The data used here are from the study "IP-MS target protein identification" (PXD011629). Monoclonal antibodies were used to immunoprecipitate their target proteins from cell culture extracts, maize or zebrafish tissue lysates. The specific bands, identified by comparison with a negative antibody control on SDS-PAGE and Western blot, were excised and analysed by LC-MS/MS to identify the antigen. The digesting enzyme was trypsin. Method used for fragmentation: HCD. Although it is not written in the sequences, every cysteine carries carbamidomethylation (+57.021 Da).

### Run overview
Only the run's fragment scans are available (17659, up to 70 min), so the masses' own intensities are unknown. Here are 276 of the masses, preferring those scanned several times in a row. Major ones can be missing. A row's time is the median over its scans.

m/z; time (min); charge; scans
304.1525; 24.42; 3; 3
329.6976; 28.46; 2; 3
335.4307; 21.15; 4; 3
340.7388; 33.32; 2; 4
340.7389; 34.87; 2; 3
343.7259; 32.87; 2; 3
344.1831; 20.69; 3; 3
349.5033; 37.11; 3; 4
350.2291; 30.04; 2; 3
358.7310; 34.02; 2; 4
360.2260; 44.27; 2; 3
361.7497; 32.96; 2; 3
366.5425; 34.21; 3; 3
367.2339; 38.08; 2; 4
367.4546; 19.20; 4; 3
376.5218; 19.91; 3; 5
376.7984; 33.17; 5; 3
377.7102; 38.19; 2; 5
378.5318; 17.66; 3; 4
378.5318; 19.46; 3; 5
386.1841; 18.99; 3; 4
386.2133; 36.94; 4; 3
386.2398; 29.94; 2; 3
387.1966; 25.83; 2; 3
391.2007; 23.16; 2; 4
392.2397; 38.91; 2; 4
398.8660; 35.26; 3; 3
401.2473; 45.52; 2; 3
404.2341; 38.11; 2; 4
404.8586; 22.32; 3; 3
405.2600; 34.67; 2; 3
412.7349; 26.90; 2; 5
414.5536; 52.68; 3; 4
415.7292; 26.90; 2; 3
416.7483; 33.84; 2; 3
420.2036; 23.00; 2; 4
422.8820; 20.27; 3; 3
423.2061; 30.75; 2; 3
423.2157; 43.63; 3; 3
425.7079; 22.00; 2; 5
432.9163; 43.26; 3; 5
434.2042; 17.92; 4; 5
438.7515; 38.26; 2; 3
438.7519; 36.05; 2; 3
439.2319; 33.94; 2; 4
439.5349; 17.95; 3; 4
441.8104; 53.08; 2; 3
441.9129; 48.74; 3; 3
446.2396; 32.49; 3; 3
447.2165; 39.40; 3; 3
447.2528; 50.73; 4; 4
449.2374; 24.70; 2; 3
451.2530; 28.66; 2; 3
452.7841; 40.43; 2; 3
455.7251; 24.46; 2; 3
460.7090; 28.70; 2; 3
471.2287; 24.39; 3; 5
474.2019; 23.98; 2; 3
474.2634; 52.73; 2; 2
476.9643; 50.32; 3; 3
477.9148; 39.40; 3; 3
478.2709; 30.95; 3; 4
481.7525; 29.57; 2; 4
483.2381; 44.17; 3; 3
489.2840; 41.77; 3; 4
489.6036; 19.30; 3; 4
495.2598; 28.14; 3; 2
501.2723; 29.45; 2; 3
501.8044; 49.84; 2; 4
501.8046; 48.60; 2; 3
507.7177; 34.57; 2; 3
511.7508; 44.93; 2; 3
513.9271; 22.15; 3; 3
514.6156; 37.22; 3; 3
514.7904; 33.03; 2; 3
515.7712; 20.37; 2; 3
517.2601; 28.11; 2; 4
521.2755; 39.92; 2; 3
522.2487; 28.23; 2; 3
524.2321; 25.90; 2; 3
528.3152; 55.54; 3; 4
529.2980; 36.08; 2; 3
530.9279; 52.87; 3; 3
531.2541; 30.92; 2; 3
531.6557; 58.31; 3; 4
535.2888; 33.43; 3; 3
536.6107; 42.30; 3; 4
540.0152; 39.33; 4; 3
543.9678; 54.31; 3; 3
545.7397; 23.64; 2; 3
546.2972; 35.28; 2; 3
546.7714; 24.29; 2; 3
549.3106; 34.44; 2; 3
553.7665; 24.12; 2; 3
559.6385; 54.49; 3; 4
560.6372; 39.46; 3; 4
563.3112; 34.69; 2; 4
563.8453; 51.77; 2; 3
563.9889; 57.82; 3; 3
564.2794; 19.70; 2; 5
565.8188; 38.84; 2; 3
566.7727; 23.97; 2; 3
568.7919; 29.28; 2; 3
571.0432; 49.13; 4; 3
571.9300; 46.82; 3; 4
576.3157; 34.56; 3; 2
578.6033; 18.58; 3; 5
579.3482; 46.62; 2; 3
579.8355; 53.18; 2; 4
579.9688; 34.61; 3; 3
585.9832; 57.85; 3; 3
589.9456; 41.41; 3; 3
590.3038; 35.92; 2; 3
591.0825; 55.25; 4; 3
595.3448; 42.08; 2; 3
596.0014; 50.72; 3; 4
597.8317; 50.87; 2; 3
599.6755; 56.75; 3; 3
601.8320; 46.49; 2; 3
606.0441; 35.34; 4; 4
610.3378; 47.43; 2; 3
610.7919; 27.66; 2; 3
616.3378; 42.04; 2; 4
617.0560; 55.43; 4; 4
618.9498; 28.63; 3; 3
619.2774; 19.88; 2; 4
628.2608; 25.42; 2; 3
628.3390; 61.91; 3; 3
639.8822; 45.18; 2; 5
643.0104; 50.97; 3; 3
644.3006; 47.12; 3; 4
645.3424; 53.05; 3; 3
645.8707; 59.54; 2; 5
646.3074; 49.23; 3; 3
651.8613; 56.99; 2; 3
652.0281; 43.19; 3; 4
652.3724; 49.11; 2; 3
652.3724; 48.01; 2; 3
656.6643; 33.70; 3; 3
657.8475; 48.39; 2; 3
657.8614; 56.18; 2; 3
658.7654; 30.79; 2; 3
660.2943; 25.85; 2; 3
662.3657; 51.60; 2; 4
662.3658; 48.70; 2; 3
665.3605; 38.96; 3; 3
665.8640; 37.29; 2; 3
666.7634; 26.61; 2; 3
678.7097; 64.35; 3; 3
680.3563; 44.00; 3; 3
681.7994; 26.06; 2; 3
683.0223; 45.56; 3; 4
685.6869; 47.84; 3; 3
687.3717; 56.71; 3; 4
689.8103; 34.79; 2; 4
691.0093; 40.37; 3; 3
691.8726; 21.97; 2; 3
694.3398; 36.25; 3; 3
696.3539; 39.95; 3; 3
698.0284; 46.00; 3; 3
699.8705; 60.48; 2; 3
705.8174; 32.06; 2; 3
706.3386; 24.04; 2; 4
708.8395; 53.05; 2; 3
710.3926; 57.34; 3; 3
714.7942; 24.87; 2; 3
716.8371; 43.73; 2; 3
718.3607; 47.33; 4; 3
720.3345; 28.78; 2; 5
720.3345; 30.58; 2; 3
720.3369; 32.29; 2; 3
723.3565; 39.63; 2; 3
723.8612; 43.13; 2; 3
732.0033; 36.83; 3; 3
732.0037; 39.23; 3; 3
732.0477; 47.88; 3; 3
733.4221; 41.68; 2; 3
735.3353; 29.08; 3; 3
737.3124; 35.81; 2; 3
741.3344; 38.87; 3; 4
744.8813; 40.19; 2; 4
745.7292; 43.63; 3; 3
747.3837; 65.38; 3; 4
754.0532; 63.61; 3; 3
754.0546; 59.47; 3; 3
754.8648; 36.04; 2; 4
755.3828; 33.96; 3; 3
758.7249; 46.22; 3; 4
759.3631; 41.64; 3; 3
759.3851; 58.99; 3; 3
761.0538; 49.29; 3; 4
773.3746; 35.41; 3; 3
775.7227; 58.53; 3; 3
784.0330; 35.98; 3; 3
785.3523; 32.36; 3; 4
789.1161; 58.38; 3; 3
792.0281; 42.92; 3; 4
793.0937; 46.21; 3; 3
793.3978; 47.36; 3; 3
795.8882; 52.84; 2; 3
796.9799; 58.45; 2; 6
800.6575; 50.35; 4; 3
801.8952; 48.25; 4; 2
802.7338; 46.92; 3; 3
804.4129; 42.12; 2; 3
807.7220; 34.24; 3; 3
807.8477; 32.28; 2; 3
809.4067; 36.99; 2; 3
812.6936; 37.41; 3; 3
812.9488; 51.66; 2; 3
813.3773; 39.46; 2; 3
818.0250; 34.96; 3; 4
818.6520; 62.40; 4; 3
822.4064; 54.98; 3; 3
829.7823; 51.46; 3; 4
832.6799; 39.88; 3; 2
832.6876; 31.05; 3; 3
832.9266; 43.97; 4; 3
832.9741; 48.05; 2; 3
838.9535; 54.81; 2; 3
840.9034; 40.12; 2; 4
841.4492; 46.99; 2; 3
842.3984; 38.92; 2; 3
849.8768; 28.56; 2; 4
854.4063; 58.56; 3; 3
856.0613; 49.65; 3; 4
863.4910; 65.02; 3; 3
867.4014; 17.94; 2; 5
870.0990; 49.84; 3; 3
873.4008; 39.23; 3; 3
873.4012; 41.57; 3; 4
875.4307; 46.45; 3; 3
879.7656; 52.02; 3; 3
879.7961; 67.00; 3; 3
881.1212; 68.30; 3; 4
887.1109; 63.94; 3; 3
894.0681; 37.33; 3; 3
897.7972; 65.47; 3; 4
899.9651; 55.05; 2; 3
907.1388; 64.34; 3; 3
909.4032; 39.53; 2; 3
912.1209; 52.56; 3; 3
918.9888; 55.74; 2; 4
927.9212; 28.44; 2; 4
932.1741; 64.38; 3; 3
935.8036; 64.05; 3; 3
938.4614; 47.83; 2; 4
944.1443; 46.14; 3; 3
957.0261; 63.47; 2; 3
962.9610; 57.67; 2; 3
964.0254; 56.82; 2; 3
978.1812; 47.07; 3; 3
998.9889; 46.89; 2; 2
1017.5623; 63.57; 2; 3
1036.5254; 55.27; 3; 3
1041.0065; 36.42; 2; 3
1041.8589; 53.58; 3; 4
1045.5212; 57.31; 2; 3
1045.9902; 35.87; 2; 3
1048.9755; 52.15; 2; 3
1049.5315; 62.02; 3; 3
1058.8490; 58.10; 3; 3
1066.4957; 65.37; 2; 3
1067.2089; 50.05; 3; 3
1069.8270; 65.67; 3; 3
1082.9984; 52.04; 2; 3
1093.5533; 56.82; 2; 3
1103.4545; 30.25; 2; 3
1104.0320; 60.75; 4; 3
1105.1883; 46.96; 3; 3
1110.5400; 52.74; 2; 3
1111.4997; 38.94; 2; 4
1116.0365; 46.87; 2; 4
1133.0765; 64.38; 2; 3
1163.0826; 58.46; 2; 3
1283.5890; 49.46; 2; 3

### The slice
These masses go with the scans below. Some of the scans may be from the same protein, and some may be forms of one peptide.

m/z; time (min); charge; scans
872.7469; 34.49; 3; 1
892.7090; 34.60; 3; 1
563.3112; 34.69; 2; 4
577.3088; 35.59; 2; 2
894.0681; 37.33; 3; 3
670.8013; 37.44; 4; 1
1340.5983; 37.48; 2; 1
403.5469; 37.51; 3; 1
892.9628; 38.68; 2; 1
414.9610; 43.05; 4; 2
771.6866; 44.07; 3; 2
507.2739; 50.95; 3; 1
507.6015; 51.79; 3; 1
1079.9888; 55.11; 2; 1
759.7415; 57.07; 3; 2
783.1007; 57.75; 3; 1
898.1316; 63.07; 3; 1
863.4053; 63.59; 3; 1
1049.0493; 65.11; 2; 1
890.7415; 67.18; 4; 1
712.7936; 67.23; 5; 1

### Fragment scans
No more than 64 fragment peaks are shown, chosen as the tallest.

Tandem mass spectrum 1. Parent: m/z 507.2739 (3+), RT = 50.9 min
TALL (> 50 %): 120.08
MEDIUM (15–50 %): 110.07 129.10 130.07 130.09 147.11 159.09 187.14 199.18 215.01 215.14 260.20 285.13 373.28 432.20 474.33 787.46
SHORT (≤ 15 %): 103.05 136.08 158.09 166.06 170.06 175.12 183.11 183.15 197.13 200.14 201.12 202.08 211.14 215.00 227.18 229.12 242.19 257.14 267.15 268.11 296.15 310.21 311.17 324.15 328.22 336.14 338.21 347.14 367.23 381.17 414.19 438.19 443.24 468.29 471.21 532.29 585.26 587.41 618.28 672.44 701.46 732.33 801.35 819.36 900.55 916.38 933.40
Ranking: {"FFHWNSNLTILK": "95%"}
From: High affinity immunoglobulin gamma Fc receptor I (FCGR1A, P12314, Homo sapiens) (or a close relative)
Labelled peaks: 110.07 -> H immonium, 120.08 -> F immonium, 129.10 -> y1-H2O+, 130.09 -> y1-NH3+, 147.11 -> y1+, 159.09 -> W immonium, 187.14 -> y3++, 197.13 -> int LT-H2O, 199.18 -> int IL-CO, 202.08 -> int NS, 215.14 -> int LT, 227.18 -> int IL, 242.19 -> y2-H2O+, 257.14 -> int FH-CO, 260.20 -> y2+, 267.15 -> a2+, 285.13 -> int FH, 296.15 -> int HW-CO, 310.21 -> int LTI-H2O, 324.15 -> int HW, 328.22 -> int LTI, 373.28 -> y3+, 414.19 -> b3-H2O+, 432.20 -> b3+, 438.19 -> int HWN, 471.21 -> int FHW, 474.33 -> y4+, 585.26 -> int FHWN, 587.41 -> y5+, 618.28 -> b4+, 701.46 -> y6+, 732.33 -> b5+, 801.35 -> b6-H2O+, 819.36 -> b6+, 933.40 -> b7+

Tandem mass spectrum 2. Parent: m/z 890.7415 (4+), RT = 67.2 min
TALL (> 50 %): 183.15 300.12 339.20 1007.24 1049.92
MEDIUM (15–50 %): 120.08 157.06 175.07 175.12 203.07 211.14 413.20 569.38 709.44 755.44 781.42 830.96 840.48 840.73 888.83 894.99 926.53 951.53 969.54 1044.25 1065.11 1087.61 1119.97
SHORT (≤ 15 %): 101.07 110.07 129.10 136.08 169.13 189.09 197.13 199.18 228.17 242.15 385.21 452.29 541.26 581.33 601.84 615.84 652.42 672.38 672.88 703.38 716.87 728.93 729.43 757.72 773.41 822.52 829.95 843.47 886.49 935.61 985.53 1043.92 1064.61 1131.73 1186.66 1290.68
Ranking: {"SDPIQLEIHRGWLLLQVSSRVFTEGEPLALR": "99%"}
From: High affinity immunoglobulin gamma Fc receptor I (FCGR1A, P12314, Homo sapiens)
Labelled peaks: 101.07 -> Q immonium, 110.07 -> H immonium, 120.08 -> F immonium, 175.07 -> a2+, 175.12 -> y1+, 183.15 -> int PI-CO, 203.07 -> b2+, 211.14 -> int PI, 242.15 -> int IQ, 300.12 -> b3+, 339.20 -> int PIQ, 385.21 -> a4+, 413.20 -> b4+, 452.29 -> int PIQL, 541.26 -> b5+, 569.38 -> y5+, 581.33 -> int PIQLE, 672.38 -> y18+++, 716.87 -> b12++, 755.44 -> y7+, 773.41 -> b13++, 781.42 -> y14++, 829.95 -> b14++, 830.96 -> y15++, 888.83 -> y23+++, 894.99 -> y16++, 926.53 -> y24+++, 951.53 -> y17++, 969.54 -> y25+++, 985.53 -> y9+, 1007.24 -> y26+++, 1049.92 -> y27+++, 1064.61 -> y19++, 1065.11 -> y19++ M+1, 1087.61 -> y28+++, 1119.97 -> y29+++

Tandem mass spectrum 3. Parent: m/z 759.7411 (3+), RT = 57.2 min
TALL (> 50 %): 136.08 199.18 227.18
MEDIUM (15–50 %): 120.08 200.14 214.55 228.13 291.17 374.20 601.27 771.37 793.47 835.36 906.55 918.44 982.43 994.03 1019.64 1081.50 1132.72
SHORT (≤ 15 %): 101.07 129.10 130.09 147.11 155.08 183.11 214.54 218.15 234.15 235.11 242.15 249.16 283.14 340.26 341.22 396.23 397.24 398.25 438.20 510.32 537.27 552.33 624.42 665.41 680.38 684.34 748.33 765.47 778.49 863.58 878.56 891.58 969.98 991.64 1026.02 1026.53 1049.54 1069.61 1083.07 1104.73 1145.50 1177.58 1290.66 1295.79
Ranking: {"LLLQRPGLQLYFSFYM[+15.9949]GSK": "99%"}
From: High affinity immunoglobulin gamma Fc receptor I (FCGR1A, P12314, Homo sapiens)
Labelled peaks: 101.07 -> Q immonium, 120.08 -> F immonium, 129.10 -> y1-H2O+, 130.09 -> y1-NH3+, 136.08 -> Y immonium, 147.11 -> y1+, 155.08 -> int PG, 199.18 -> a2+, 227.18 -> b2+, 234.15 -> y2+, 235.11 -> int FS, 242.15 -> int LQ, 291.17 -> y3+, 340.26 -> b3+, 374.20 -> y4-CH4SO+, 396.23 -> int PGLQ, 398.25 -> int LQR, 438.20 -> y4+, 510.32 -> b9++, 537.27 -> y5-CH4SO+, 601.27 -> y5+, 624.42 -> b5+, 684.34 -> y6-CH4SO+, 748.33 -> y6+, 771.37 -> y7-CH4SO+, 778.49 -> b7+, 835.36 -> y7+, 863.58 -> a8+, 891.58 -> b8+, 918.44 -> y8-CH4SO+, 982.43 -> y8+, 991.64 -> a9+, 994.03 -> b16++, 1019.64 -> b9+, 1026.02 -> y17++, 1026.53 -> y17++ M+1, 1081.50 -> y9-CH4SO+, 1104.73 -> a10+, 1132.72 -> b10+, 1145.50 -> y9+, 1295.79 -> b11+

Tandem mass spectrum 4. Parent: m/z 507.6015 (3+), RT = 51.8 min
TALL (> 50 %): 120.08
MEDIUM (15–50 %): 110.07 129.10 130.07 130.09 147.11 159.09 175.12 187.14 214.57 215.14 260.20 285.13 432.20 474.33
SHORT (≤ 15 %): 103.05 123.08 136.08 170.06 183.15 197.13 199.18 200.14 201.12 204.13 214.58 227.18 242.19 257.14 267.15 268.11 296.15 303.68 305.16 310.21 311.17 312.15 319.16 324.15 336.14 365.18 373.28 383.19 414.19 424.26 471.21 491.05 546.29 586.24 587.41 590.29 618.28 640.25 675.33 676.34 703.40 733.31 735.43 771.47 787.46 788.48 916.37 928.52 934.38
Relative to scan 1, the neutral mass is about 0.98 Da heavier. The peaks in common include scan 1's b3+, b4+, y1+, y2+, y3+, y3++, y4+ and y5+. Moved by the same mass: that scan's b5+ to 733.31, b7+ to 934.38.
Ranking: {"FFHWN[+0.9840]SNLTILK": "90%"}
From: High affinity immunoglobulin gamma Fc receptor I (FCGR1A, P12314, Homo sapiens) (or a close relative)
Labelled peaks: 110.07 -> H immonium, 120.08 -> F immonium, 129.10 -> y1-H2O+, 130.09 -> y1-NH3+, 147.11 -> y1+, 159.09 -> W immonium, 187.14 -> y3++, 197.13 -> int LT-H2O, 199.18 -> int IL-CO, 215.14 -> int LT, 227.18 -> int IL, 242.19 -> y2-H2O+, 257.14 -> int FH-CO, 260.20 -> y2+, 267.15 -> a2+, 285.13 -> int FH, 296.15 -> int HW-CO, 324.15 -> int HW, 373.28 -> y3+, 414.19 -> b3-H2O+, 432.20 -> b3+, 471.21 -> int FHW, 474.33 -> y4+, 586.24 -> int FHWN[+0.9840], 587.41 -> y5+, 590.29 -> a4+, 618.28 -> b4+, 733.31 -> b5+, 771.47 -> y7-NH3+, 916.37 -> b7-H2O+, 934.38 -> b7+

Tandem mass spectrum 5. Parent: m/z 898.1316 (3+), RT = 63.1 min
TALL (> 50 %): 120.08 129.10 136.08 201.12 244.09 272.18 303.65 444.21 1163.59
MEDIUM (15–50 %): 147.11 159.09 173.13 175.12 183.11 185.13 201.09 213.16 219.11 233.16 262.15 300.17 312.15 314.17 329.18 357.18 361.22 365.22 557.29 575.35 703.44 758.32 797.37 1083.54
Ranking: none found

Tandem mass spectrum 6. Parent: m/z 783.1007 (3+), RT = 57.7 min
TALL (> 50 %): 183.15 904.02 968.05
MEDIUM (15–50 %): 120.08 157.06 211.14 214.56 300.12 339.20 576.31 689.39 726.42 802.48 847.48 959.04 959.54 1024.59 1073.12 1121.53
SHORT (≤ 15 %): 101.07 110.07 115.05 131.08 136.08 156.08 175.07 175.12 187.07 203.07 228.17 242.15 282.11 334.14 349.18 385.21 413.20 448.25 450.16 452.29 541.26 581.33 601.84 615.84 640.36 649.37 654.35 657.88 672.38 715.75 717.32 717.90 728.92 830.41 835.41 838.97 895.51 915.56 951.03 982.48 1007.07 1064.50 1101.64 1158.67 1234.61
Against scan 2, the neutral mass is about 1212.66 Da lighter. The peaks in common include scan 2's b2+, b3+, b4+, b5+ and y1+. Shifted by that mass, divided by the ion's charge: that scan's y29+++ to 715.75 (y18+++ here).
Ranking: {"SDPIQLEIHRGWLLLQVSSR": "99%"}
From: High affinity immunoglobulin gamma Fc receptor I (FCGR1A, P12314, Homo sapiens) (or a close relative)
Labelled peaks: 101.07 -> Q immonium, 110.07 -> H immonium, 175.07 -> a2+, 175.12 -> y1+, 183.15 -> int PI-CO, 203.07 -> b2+, 211.14 -> int PI, 242.15 -> int IQ, 282.11 -> b3-H2O+, 300.12 -> b3+, 339.20 -> int PIQ, 349.18 -> y3+, 385.21 -> a4+, 413.20 -> b4+, 448.25 -> y4+, 452.29 -> int PIQL, 541.26 -> b5+, 576.31 -> y5+, 581.33 -> int PIQLE, 649.37 -> y11-NH3++, 654.35 -> b6+, 657.88 -> y11++, 689.39 -> y6+, 715.75 -> y18+++, 717.90 -> y12-NH3++, 726.42 -> y12++, 802.48 -> y7+, 838.97 -> y14-NH3++, 847.48 -> y14++, 895.51 -> y15-NH3++, 904.02 -> y15++, 915.56 -> y8+, 959.04 -> y16-H2O++, 959.54 -> y16-NH3++, 968.05 -> y16++, 1024.59 -> y17++, 1073.12 -> y18++, 1101.64 -> y9+, 1158.67 -> y10+

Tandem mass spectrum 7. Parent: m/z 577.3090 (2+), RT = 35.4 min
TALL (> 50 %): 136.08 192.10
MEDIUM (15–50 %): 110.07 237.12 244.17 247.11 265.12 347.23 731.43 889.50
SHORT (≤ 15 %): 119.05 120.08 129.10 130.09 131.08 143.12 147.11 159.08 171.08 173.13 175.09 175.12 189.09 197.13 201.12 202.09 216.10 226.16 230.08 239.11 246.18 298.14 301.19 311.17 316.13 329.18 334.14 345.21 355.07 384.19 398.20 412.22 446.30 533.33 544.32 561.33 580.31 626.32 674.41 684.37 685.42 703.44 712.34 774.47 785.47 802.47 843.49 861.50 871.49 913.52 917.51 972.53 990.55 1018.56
Ranking: {"YTSAGIS[+27.9949]VTVK": "85%"}
From: High affinity immunoglobulin gamma Fc receptor I (FCGR1A, P12314, Homo sapiens)
Labelled peaks: 129.10 -> y1-H2O+, 130.09 -> y1-NH3+, 131.08 -> int SA-CO, 136.08 -> Y immonium, 147.11 -> y1+, 159.08 -> int SA, 171.08 -> int TS-H2O, 173.13 -> int VT-CO, 189.09 -> int TS, 201.12 -> int VT, 216.10 -> int SAG, 237.12 -> a2+, 246.18 -> y2+, 247.11 -> b2-H2O+, 265.12 -> b2+, 329.18 -> int SAGI, 334.14 -> b3-H2O+, 347.23 -> y3+, 446.30 -> y4+, 561.33 -> y5+, 674.41 -> y6+, 731.43 -> y7+, 802.47 -> y8+, 871.49 -> y9-H2O+, 889.50 -> y9+, 972.53 -> y10-H2O+, 990.55 -> y10+

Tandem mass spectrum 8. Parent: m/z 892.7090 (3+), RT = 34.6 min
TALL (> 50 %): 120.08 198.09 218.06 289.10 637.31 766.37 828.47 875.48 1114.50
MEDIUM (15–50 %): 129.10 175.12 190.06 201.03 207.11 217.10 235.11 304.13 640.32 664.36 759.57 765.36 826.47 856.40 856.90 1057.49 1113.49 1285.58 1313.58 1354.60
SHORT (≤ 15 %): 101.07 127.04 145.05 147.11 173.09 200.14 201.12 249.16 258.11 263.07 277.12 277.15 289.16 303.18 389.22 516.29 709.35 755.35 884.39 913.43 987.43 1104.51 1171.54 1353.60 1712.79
Ranking: {"GCAADDIM[+15.9949]DPTSLAETQEDHNGGQK": "90%"}
From: Integrin beta-2 (ITGB2, P05107, Homo sapiens)
Labelled peaks: 101.07 -> Q immonium, 129.10 -> y1-H2O+, 147.11 -> y1+, 190.06 -> a2+, 218.06 -> b2+, 258.11 -> int AAD, 289.10 -> b3+, 389.22 -> y4+, 640.32 -> y6+, 755.35 -> y7+, 856.40 -> y16++, 884.39 -> y8+, 987.43 -> y18++, 1113.49 -> y10+, 1114.50 -> y10+ M+1, 1313.58 -> y12+

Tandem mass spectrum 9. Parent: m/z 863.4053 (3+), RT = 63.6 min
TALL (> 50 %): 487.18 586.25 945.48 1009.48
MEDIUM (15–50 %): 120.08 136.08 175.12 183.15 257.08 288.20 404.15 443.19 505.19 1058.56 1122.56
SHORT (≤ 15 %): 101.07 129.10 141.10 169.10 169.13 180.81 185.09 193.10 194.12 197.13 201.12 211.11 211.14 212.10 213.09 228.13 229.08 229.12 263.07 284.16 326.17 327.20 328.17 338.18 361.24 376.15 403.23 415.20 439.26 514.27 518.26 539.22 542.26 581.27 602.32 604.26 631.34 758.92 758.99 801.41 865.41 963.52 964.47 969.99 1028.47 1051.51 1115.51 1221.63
Ranking: {"GYPIDLYYLM[+15.9949]DLSYSM[+15.9949]LDDLR": "90%"}
From: Integrin beta-2 (ITGB2, P05107, Homo sapiens)
Labelled peaks: 136.08 -> Y immonium, 175.12 -> y1+, 193.10 -> a2+, 288.20 -> y2+, 403.23 -> y3+, 518.26 -> y4+, 631.34 -> y5+, 801.41 -> y7-CH4SO+, 865.41 -> y7+, 964.47 -> y8-CH4SO+, 1028.47 -> y8+, 1051.51 -> y9-CH4SO+, 1115.51 -> y9+

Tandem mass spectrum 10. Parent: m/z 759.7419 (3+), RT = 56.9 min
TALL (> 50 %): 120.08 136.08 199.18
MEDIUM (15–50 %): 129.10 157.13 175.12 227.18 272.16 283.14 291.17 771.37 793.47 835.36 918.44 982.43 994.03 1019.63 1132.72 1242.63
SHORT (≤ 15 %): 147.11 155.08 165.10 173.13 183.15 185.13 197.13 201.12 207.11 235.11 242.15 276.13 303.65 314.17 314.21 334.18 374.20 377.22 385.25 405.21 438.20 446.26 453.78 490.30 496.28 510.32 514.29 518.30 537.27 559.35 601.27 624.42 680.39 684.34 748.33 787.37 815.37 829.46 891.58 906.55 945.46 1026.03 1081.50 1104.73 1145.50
Same precursor as scan 3 and at about the same time. Recurring here: that scan's y3+, y4+, y5+, y6+, y7+, y8+, y9+ and y17++.
Ranking: {"LLLQRPGLQLYFSFYM[+15.9949]GSK": "99%"}
From: High affinity immunoglobulin gamma Fc receptor I (FCGR1A, P12314, Homo sapiens)
Labelled peaks: 120.08 -> F immonium, 129.10 -> y1-H2O+, 136.08 -> Y immonium, 147.11 -> y1+, 155.08 -> int PG, 199.18 -> a2+, 207.11 -> int FS-CO, 227.18 -> b2+, 235.11 -> int FS, 242.15 -> int LQ, 291.17 -> y3+, 374.20 -> y4-CH4SO+, 405.21 -> int QLY, 438.20 -> y4+, 510.32 -> b9++, 518.30 -> int LQLY, 537.27 -> y5-CH4SO+, 601.27 -> y5+, 624.42 -> b5+, 684.34 -> y6-CH4SO+, 748.33 -> y6+, 771.37 -> y7-CH4SO+, 835.36 -> y7+, 891.58 -> b8+, 918.44 -> y8-CH4SO+, 982.43 -> y8+, 994.03 -> b16++, 1019.63 -> b9+, 1026.03 -> y17++, 1081.50 -> y9-CH4SO+, 1104.73 -> a10+, 1132.72 -> b10+, 1145.50 -> y9+

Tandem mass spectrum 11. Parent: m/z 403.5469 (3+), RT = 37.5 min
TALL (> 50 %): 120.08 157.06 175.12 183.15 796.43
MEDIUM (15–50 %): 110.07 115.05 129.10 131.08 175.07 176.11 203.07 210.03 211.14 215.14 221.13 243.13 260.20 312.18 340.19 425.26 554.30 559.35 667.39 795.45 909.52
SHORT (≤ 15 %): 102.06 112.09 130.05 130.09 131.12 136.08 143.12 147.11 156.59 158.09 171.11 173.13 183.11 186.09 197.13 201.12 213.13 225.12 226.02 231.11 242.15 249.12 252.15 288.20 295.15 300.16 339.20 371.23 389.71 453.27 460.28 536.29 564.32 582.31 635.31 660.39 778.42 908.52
Ranking: {"SDPIQ[+0.9840]LEIHR": "95%"}
From: High affinity immunoglobulin gamma Fc receptor I (FCGR1A, P12314, Homo sapiens) (or a close relative)
Labelled peaks: 102.06 -> E immonium, 110.07 -> H immonium, 112.09 -> R-NH3 immonium, 156.59 -> y2++, 158.09 -> y1-NH3+, 175.07 -> a2+, 175.12 -> y1+, 203.07 -> b2+, 213.13 -> y3++, 295.15 -> y2-NH3+, 312.18 -> y2+, 340.19 -> int PIQ[+0.9840], 389.71 -> y6-H2O++, 425.26 -> y3+, 453.27 -> int PIQ[+0.9840]L, 536.29 -> y4-H2O+, 554.30 -> y4+, 582.31 -> int PIQ[+0.9840]LE, 667.39 -> y5+, 778.42 -> y6-H2O+, 796.43 -> y6+, 909.52 -> y7+

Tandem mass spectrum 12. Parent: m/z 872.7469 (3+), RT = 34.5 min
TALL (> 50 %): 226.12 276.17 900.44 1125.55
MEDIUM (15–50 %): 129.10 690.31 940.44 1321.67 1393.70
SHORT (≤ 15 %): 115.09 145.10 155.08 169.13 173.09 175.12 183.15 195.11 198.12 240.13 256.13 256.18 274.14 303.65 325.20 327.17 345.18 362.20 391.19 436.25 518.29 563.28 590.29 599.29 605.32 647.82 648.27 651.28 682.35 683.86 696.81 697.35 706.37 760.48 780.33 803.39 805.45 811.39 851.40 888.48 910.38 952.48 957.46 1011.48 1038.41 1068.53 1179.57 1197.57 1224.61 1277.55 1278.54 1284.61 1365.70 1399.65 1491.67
Ranking: none found

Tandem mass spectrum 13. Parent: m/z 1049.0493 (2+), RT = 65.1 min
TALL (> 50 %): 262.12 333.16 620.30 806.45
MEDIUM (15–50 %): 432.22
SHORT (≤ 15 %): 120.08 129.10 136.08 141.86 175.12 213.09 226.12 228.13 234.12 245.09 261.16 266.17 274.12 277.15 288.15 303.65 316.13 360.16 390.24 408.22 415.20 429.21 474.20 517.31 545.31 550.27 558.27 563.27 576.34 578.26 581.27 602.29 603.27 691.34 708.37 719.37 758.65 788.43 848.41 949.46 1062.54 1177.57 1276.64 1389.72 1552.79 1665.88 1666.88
Ranking: {"NFAVIYLVDITEVPDFNK": "99%"}
From: Thioredoxin-like protein 4A (TXNL4A, P83876, Homo sapiens)
Labelled peaks: 120.08 -> F immonium, 129.10 -> y1-H2O+, 136.08 -> Y immonium, 213.09 -> int PD, 234.12 -> a2+, 245.09 -> b2-NH3+, 261.16 -> y2+, 262.12 -> b2+, 277.15 -> int IY, 316.13 -> b3-NH3+, 333.16 -> b3+, 360.16 -> int PDF, 390.24 -> int IYL, 408.22 -> y3+, 415.20 -> b4-NH3+, 432.22 -> b4+, 474.20 -> int PDFN, 517.31 -> a5+, 545.31 -> b5+, 602.29 -> y5-H2O+, 603.27 -> y5-NH3+, 620.30 -> y5+, 691.34 -> b6-NH3+, 708.37 -> b6+, 719.37 -> y6+, 848.41 -> y7+, 949.46 -> y8+, 1062.54 -> y9+, 1177.57 -> y10+, 1276.64 -> y11+, 1389.72 -> y12+, 1552.79 -> y13+, 1665.88 -> y14+, 1666.88 -> y14+ M+1

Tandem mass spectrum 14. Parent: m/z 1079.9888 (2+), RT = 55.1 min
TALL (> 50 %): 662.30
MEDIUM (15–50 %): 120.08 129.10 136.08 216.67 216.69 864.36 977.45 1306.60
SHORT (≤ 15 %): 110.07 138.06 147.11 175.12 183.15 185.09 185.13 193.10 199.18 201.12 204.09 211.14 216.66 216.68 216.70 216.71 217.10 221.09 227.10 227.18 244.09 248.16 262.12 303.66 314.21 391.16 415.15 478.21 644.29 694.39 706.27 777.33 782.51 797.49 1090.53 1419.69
Ranking: {"GYFNEELSEILSDPSDDTK": "99%"}
From: Desmoplakin (DSP, P15924, Homo sapiens)
Labelled peaks: 120.08 -> F immonium, 129.10 -> y1-H2O+, 136.08 -> Y immonium, 147.11 -> y1+, 185.09 -> int PS, 193.10 -> a2+, 199.18 -> int IL-CO, 201.12 -> int LS, 221.09 -> b2+, 227.18 -> int IL, 244.09 -> int NE, 248.16 -> y2+, 262.12 -> int FN, 314.21 -> int ILS, 391.16 -> int FNE, 415.15 -> int DPSD, 478.21 -> y4+, 644.29 -> y6-H2O+, 662.30 -> y6+, 777.33 -> y7+, 864.36 -> y8+, 977.45 -> y9+, 1090.53 -> y10+, 1306.60 -> y12+, 1419.69 -> y13+

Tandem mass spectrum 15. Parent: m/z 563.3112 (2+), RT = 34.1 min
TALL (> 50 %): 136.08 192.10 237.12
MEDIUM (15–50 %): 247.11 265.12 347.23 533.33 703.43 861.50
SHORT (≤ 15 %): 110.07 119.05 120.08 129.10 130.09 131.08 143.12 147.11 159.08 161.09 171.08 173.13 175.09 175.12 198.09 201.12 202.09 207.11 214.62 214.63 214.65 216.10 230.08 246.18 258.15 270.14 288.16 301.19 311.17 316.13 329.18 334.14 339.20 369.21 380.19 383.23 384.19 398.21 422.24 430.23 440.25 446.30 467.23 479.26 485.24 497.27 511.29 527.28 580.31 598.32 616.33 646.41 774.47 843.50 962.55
Against scan 7, the neutral mass is about 28.00 Da lighter. Recurring here: scan 7's b2+, y1+, y2+, y3+ and y4+. Shifted by that mass: that scan's y5+ to 533.33, y6+ to 646.41, y7+ to 703.43, y8+ to 774.47, y9+ to 861.50.
Ranking: {"YTSAGISVTVK": "99%"}
From: High affinity immunoglobulin gamma Fc receptor I (FCGR1A, P12314, Homo sapiens)
Labelled peaks: 129.10 -> y1-H2O+, 130.09 -> y1-NH3+, 131.08 -> int SA-CO, 136.08 -> Y immonium, 147.11 -> y1+, 159.08 -> int SA, 173.13 -> int IS-CO, 198.09 -> int SAG-H2O, 201.12 -> int IS, 216.10 -> int SAG, 237.12 -> a2+, 246.18 -> y2+, 247.11 -> b2-H2O+, 258.15 -> int GIS, 265.12 -> b2+, 270.14 -> int SVT-H2O, 288.16 -> int SVT, 329.18 -> int SAGI, 334.14 -> b3-H2O+, 347.23 -> y3+, 446.30 -> y4+, 533.33 -> y5+, 646.41 -> y6+, 703.43 -> y7+, 774.47 -> y8+, 843.50 -> y9-H2O+, 861.50 -> y9+, 962.55 -> y10+

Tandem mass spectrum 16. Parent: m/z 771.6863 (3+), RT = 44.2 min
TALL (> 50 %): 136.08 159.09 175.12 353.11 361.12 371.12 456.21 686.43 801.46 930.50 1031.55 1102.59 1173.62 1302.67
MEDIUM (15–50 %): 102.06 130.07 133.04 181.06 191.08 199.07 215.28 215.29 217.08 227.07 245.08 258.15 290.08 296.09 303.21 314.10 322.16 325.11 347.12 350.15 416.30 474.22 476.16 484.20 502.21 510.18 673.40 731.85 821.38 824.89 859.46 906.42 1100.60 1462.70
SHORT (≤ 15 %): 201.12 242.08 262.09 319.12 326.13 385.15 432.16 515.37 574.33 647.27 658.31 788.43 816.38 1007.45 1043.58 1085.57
Ranking: {"EDSGLYWCEAATEDGNVLKR": "99%"}
From: High affinity immunoglobulin gamma Fc receptor I (FCGR1A, P12314, Homo sapiens)
Labelled peaks: 102.06 -> a1+, 133.04 -> C(cam) immonium, 136.08 -> Y immonium, 159.09 -> W immonium, 175.12 -> y1+, 217.08 -> a2+, 227.07 -> b2-H2O+, 245.08 -> b2+, 258.15 -> int SGL, 262.09 -> int CE-CO, 290.08 -> int CE, 303.21 -> y2+, 314.10 -> b3-H2O+, 319.12 -> int WC-CO, 322.16 -> int YW-CO, 347.12 -> int WC, 350.15 -> int YW, 361.12 -> int CEA, 371.12 -> b4-H2O+, 416.30 -> y3+, 432.16 -> int CEAA, 474.22 -> a5+, 476.16 -> int WCE, 484.20 -> b5-H2O+, 502.21 -> b5+, 510.18 -> int YWC, 515.37 -> y4+, 647.27 -> b6-H2O+, 686.43 -> y6+, 731.85 -> y13++, 801.46 -> y7+, 816.38 -> y14-NH3++, 824.89 -> y14++, 906.42 -> y15++, 930.50 -> y8+, 1031.55 -> y9+, 1102.59 -> y10+, 1173.62 -> y11+, 1302.67 -> y12+, 1462.70 -> y13+

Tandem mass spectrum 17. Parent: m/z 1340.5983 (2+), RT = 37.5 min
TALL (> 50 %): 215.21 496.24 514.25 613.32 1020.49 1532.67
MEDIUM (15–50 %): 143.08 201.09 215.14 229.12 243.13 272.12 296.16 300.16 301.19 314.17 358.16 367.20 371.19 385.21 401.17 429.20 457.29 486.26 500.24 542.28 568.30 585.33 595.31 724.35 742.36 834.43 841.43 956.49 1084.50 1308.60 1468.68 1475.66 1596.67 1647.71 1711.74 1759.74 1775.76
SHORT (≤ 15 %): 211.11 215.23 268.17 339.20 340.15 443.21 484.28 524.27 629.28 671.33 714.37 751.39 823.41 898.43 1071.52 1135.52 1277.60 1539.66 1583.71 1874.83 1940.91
Ranking: {"ELAAEVEVQDGPNEDGEM[+15.9949]FM[+15.9949]RPGK": "99%"}
From: Cytochrome c1, heme protein, mitochondrial (CYC1, P08574, Homo sapiens)
Labelled peaks: 143.08 -> int AA, 201.09 -> int AE, 211.11 -> int EV-H2O, 215.14 -> a2+, 229.12 -> int EV, 243.13 -> b2+, 272.12 -> int AAE, 296.16 -> b3-H2O+, 300.16 -> int AEV, 301.19 -> y3+, 314.17 -> b3+, 340.15 -> int EVE-H2O, 358.16 -> int EVE, 367.20 -> b4-H2O+, 371.19 -> int AAEV, 385.21 -> b4+, 429.20 -> int AEVE, 457.29 -> y4+, 486.26 -> a5+, 496.24 -> b5-H2O+, 514.25 -> b5+, 585.33 -> a6+, 595.31 -> b6-H2O+, 613.32 -> b6+, 714.37 -> a7+, 724.35 -> b7-H2O+, 742.36 -> b7+, 751.39 -> y6+, 823.41 -> b8-H2O+, 834.43 -> y7-CH4SO+, 841.43 -> b8+, 898.43 -> y7+, 1020.49 -> y9-CH4SO+, 1135.52 -> y10-CH4SO+, 1308.60 -> parent-CH4SO++, 1475.66 -> y13-CH4SO+, 1532.67 -> y14-CH4SO+, 1539.66 -> y13+, 1647.71 -> y15-CH4SO+, 1775.76 -> y16-CH4SO+, 1874.83 -> y17-CH4SO+

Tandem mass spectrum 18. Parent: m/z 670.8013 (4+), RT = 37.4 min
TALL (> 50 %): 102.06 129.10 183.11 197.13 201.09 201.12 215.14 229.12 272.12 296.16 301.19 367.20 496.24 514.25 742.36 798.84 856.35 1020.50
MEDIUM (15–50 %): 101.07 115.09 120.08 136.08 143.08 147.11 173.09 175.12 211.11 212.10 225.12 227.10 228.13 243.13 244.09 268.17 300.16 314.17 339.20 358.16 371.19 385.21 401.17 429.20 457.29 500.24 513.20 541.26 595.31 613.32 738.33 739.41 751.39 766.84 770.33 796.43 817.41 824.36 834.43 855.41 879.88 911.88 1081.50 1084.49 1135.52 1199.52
The same neutral mass as scan 17, at another charge and at about the same time. Shared peaks include that scan's b3+, b4+, b5+, b6+, b7+, y3+, y4+ and y6+.
Ranking: {"ELAAEVEVQDGPNEDGEM[+15.9949]FM[+15.9949]RPGK": "99%"}
From: Cytochrome c1, heme protein, mitochondrial (CYC1, P08574, Homo sapiens)
Labelled peaks: 101.07 -> Q immonium, 102.06 -> a1+, 115.09 -> int AA-CO, 120.08 -> F immonium, 129.10 -> y1-H2O+, 143.08 -> int AA, 147.11 -> y1+, 173.09 -> int AE-CO, 201.09 -> int AE, 201.12 -> int EV-CO, 211.11 -> int EV-H2O, 212.10 -> int PN, 215.14 -> a2+, 225.12 -> b2-H2O+, 228.13 -> int VQ, 229.12 -> int EV, 243.13 -> b2+, 244.09 -> int QD, 272.12 -> int AAE, 296.16 -> b3-H2O+, 300.16 -> int AEV, 301.19 -> y3+, 314.17 -> b3+, 358.16 -> int EVE, 367.20 -> b4-H2O+, 371.19 -> int AAEV, 385.21 -> b4+, 429.20 -> int AEVE, 457.29 -> y4+, 496.24 -> b5-H2O+, 513.20 -> int PNEDG, 514.25 -> b5+, 595.31 -> b6-H2O+, 613.32 -> b6+, 738.33 -> y13-CH4SO++, 742.36 -> b7+, 751.39 -> y6+, 766.84 -> y14-CH4SO++, 770.33 -> y13++, 798.84 -> y14++, 824.36 -> y15-CH4SO++, 834.43 -> y7-CH4SO+, 856.35 -> y15++, 911.88 -> y16-NH3++, 1020.50 -> y9-CH4SO+, 1084.49 -> y9+, 1135.52 -> y10-CH4SO+, 1199.52 -> y10+

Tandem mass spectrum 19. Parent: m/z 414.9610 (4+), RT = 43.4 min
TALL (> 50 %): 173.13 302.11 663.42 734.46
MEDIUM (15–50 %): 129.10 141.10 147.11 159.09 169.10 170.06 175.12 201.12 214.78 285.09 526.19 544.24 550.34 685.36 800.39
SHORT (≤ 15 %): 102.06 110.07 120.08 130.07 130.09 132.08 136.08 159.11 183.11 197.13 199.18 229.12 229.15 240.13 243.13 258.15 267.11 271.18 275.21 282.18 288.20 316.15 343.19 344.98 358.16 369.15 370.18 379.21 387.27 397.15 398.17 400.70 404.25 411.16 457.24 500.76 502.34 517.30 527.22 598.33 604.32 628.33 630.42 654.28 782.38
Ranking: {"WDLEISLDSGHEKK": "99%"}
From: High affinity immunoglobulin gamma Fc receptor I (FCGR1A, P12314, Homo sapiens)
Labelled peaks: 102.06 -> E immonium, 110.07 -> H immonium, 129.10 -> y1-H2O+, 130.09 -> y1-NH3+, 147.11 -> y1+, 159.09 -> W immonium, 275.21 -> y2+, 302.11 -> b2+, 316.15 -> int SLD, 343.19 -> y6++, 358.16 -> int DLE, 397.15 -> int DSGH, 400.70 -> y7++, 404.25 -> y3+, 411.16 -> int SGHE, 457.24 -> y8++, 500.76 -> y9++, 544.24 -> b4+, 598.33 -> y5+, 685.36 -> y6+, 782.38 -> y7-H2O+, 800.39 -> y7+

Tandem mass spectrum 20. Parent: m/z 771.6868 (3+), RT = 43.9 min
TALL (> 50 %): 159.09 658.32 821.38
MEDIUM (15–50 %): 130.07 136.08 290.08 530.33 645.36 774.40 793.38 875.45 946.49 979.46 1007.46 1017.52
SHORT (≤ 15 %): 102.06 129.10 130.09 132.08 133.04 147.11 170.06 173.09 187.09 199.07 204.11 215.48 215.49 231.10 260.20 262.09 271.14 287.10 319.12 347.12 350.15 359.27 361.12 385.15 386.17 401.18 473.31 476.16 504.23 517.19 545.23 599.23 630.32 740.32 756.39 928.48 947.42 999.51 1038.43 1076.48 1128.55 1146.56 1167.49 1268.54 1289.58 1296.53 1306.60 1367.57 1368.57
Ranking: {"REDSGLYWCEAATEDGNVLK": "99%"}
From: High affinity immunoglobulin gamma Fc receptor I (FCGR1A, P12314, Homo sapiens)
Labelled peaks: 102.06 -> E immonium, 129.10 -> y1-H2O+, 130.09 -> y1-NH3+, 133.04 -> C(cam) immonium, 136.08 -> Y immonium, 147.11 -> y1+, 159.09 -> W immonium, 173.09 -> int AT, 231.10 -> int TE, 260.20 -> y2+, 262.09 -> int CE-CO, 271.14 -> int GNV, 287.10 -> int DGN, 290.08 -> int CE, 319.12 -> int WC-CO, 347.12 -> int WC, 350.15 -> int YW, 359.27 -> y3+, 361.12 -> int CEA, 386.17 -> int DGNV, 401.18 -> b3+, 473.31 -> y4+, 476.16 -> int WCE, 504.23 -> b8++, 530.33 -> y5+, 545.23 -> b5+, 630.32 -> a6+, 645.36 -> y6+, 658.32 -> b6+, 756.39 -> y7-H2O+, 774.40 -> y7+, 793.38 -> a7+, 821.38 -> b7+, 875.45 -> y8+, 928.48 -> y9-H2O+, 946.49 -> y9+, 979.46 -> a8+, 999.51 -> y10-H2O+, 1007.46 -> b8+, 1017.52 -> y10+, 1128.55 -> y11-H2O+, 1146.56 -> y11+, 1167.49 -> b9+, 1268.54 -> a10+, 1289.58 -> y12-NH3+, 1296.53 -> b10+, 1306.60 -> y12+, 1367.57 -> b11+, 1368.57 -> b11+ M+1

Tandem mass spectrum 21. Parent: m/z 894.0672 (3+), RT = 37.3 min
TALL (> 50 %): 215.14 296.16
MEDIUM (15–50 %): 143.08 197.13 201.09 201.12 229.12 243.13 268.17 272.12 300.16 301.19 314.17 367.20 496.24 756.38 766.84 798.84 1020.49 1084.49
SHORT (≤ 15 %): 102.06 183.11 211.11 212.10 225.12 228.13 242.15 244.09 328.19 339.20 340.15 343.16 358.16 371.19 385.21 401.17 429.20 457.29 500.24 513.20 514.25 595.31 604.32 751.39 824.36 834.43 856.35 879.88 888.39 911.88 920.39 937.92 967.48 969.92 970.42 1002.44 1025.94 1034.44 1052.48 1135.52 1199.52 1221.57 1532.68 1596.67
The same neutral mass as scan 17, at another charge and at about the same time. The peaks in common include that scan's b2+, b3+, b4+, b5+, y3+, y4+ and y6+.
Ranking: {"ELAAEVEVQDGPNEDGEM[+15.9949]FM[+15.9949]RPGK": "99%"}
From: Cytochrome c1, heme protein, mitochondrial (CYC1, P08574, Homo sapiens)
Labelled peaks: 102.06 -> a1+, 143.08 -> int AA, 201.09 -> int AE, 201.12 -> int EV-CO, 211.11 -> int EV-H2O, 212.10 -> int PN, 215.14 -> a2+, 225.12 -> b2-H2O+, 228.13 -> int VQ, 229.12 -> int EV, 243.13 -> b2+, 244.09 -> int QD, 272.12 -> int AAE, 296.16 -> b3-H2O+, 300.16 -> int AEV, 301.19 -> y3+, 314.17 -> b3+, 328.19 -> int VEV, 340.15 -> int EVE-H2O, 343.16 -> int VQD, 358.16 -> int EVE, 367.20 -> b4-H2O+, 371.19 -> int AAEV, 385.21 -> b4+, 429.20 -> int AEVE, 457.29 -> y4+, 496.24 -> b5-H2O+, 513.20 -> int PNEDG, 514.25 -> b5+, 595.31 -> b6-H2O+, 604.32 -> y5+, 751.39 -> y6+, 766.84 -> y14-CH4SO++, 798.84 -> y14++, 824.36 -> y15-CH4SO++, 834.43 -> y7-CH4SO+, 856.35 -> y15++, 888.39 -> parent-NH3+++, 911.88 -> y16-NH3++, 920.39 -> y16++, 937.92 -> y17-CH4SO++, 969.92 -> y17++, 970.42 -> y17++ M+1, 1002.44 -> y18-CH4SO++, 1020.49 -> y9-CH4SO+, 1025.94 -> y18-NH3++, 1034.44 -> y18++, 1084.49 -> y9+, 1135.52 -> y10-CH4SO+, 1199.52 -> y10+, 1221.57 -> b12-NH3+, 1532.68 -> y14-CH4SO+

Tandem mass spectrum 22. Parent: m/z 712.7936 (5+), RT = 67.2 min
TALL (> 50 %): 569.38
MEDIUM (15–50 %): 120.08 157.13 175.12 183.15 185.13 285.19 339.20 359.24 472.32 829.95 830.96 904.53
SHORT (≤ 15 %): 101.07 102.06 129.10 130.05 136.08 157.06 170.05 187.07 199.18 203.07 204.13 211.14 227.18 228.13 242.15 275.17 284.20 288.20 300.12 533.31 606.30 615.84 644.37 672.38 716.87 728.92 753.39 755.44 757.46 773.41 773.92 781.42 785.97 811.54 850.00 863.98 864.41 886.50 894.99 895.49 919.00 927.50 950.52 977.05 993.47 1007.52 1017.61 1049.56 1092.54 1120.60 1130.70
The same neutral mass as scan 2, at another charge and at about the same time. The peaks in common include that scan's b14++, y1+, y5+, y7+, y14++, y15++, y16++ and y18+++.
Ranking: {"SDPIQLEIHRGWLLLQVSSRVFTEGEPLALR": "90%"}
From: High affinity immunoglobulin gamma Fc receptor I (FCGR1A, P12314, Homo sapiens)
Labelled peaks: 101.07 -> Q immonium, 102.06 -> E immonium, 120.08 -> F immonium, 175.12 -> y1+, 183.15 -> int PI-CO, 187.07 -> int EG, 199.18 -> int LL-CO, 203.07 -> b2+, 211.14 -> int PI, 227.18 -> int LL, 228.13 -> int QV, 242.15 -> int IQ, 285.19 -> y5++, 288.20 -> y2+, 300.12 -> b3+, 339.20 -> int PIQ, 359.24 -> y3+, 472.32 -> y4+, 569.38 -> y5+, 672.38 -> y18+++, 716.87 -> b12++, 755.44 -> y7+, 773.41 -> b13++, 773.92 -> b13++ M+1, 781.42 -> y14++, 829.95 -> b14++, 830.96 -> y15++, 886.50 -> b15++, 894.99 -> y16++, 895.49 -> y16++ M+1, 950.52 -> b16++
Probable co-eluting peptide: ALVQTEDHLLLFLQQLAGK, 3+, precursor 713.07. Ions: 185.13 -> b2+, 204.13 -> y2+, 275.17 -> y3+, 284.20 -> b3+, 644.37 -> y6+, 757.46 -> y7+, 904.53 -> y8+, 1007.52 -> b9+, 1017.61 -> y9+, 1120.60 -> b10+, 1130.70 -> y10+

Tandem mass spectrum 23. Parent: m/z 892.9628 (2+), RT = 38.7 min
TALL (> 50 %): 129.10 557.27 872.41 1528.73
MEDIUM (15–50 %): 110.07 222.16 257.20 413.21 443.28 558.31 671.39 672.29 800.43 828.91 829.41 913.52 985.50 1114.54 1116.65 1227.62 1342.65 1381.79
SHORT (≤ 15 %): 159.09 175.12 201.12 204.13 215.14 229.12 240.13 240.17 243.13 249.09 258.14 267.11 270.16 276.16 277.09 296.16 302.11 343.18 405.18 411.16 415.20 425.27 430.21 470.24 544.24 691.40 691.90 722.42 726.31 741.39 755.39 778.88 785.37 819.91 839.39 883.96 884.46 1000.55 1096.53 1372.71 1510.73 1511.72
Ranking: {"KKWDLEISLDSGHEK": "99%"}
From: High affinity immunoglobulin gamma Fc receptor I (FCGR1A, P12314, Homo sapiens)
Labelled peaks: 110.07 -> H immonium, 129.10 -> y1-H2O+, 159.09 -> W immonium, 201.12 -> int IS, 215.14 -> int LE-CO, 229.12 -> int DL, 240.17 -> b2-NH3+, 243.13 -> int LE, 257.20 -> b2+, 258.14 -> y2-H2O+, 267.11 -> int HE, 276.16 -> y2+, 302.11 -> int WD, 411.16 -> int SGHE, 413.21 -> y3+, 415.20 -> int WDL, 425.27 -> b3-H2O+, 430.21 -> int KWD, 443.28 -> b3+, 470.24 -> y4+, 544.24 -> int WDLE, 557.27 -> y5+, 671.39 -> b5+, 672.29 -> y6+, 755.39 -> b13++, 785.37 -> y7+, 800.43 -> b6+, 819.91 -> b14++, 828.91 -> y14++, 829.41 -> y14++ M+1, 872.41 -> y8+, 883.96 -> parent-H2O++, 884.46 -> parent-H2O++ M+1, 913.52 -> b7+, 985.50 -> y9+, 1000.55 -> b8+, 1096.53 -> y10-H2O+, 1114.54 -> y10+, 1227.62 -> y11+, 1342.65 -> y12+, 1372.71 -> b12+, 1528.73 -> y13+

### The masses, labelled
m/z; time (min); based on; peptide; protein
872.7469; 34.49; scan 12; not assigned; -
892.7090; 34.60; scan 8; GCAADDIM[+15.9949]DPTSLAETQEDHNGGQK; ITGB2
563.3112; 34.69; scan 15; YTSAGISVTVK; FCGR1A
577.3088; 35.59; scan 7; YTSAGIS[+27.9949]VTVK; FCGR1A
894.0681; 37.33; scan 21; ELAAEVEVQDGPNEDGEM[+15.9949]FM[+15.9949]RPGK; CYC1
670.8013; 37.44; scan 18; ELAAEVEVQDGPNEDGEM[+15.9949]FM[+15.9949]RPGK; CYC1
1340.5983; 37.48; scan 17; ELAAEVEVQDGPNEDGEM[+15.9949]FM[+15.9949]RPGK; CYC1
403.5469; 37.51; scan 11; SDPIQ[+0.9840]LEIHR; FCGR1A (or a close relative)
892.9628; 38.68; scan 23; KKWDLEISLDSGHEK; FCGR1A
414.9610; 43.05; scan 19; WDLEISLDSGHEKK; FCGR1A
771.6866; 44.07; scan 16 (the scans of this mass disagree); EDSGLYWCEAATEDGNVLKR; FCGR1A
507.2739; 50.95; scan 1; FFHWNSNLTILK; FCGR1A (or a close relative)
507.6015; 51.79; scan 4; FFHWN[+0.9840]SNLTILK; FCGR1A (or a close relative)
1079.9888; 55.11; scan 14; GYFNEELSEILSDPSDDTK; DSP
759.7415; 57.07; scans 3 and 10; LLLQRPGLQLYFSFYM[+15.9949]GSK; FCGR1A
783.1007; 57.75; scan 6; SDPIQLEIHRGWLLLQVSSR; FCGR1A (or a close relative)
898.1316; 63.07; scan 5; not assigned; -
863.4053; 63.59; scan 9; GYPIDLYYLM[+15.9949]DLSYSM[+15.9949]LDDLR; ITGB2
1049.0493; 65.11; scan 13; NFAVIYLVDITEVPDFNK; TXNL4A
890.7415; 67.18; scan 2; SDPIQLEIHRGWLLLQVSSRVFTEGEPLALR; FCGR1A
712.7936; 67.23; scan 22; SDPIQLEIHRGWLLLQVSSRVFTEGEPLALR; FCGR1A

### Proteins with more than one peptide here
- Scans 1, 2, 3, 4, 6, 7, 10, 11, 15, 16, 19, 20, 22 and 23: 10 peptides of High affinity immunoglobulin gamma Fc receptor I (FCGR1A, P12314, Homo sapiens). These scans cover residues 93-123, 146-157, 176-186, 216-234, 252-272 and 321-336 of its 374 residues. 3 of the peptides could also come from a close relative.
- Scans 8 and 9: 2 peptides of Integrin beta-2 (ITGB2, P05107, Homo sapiens). These scans cover residues 72-96 and 124-144 of its 769 residues.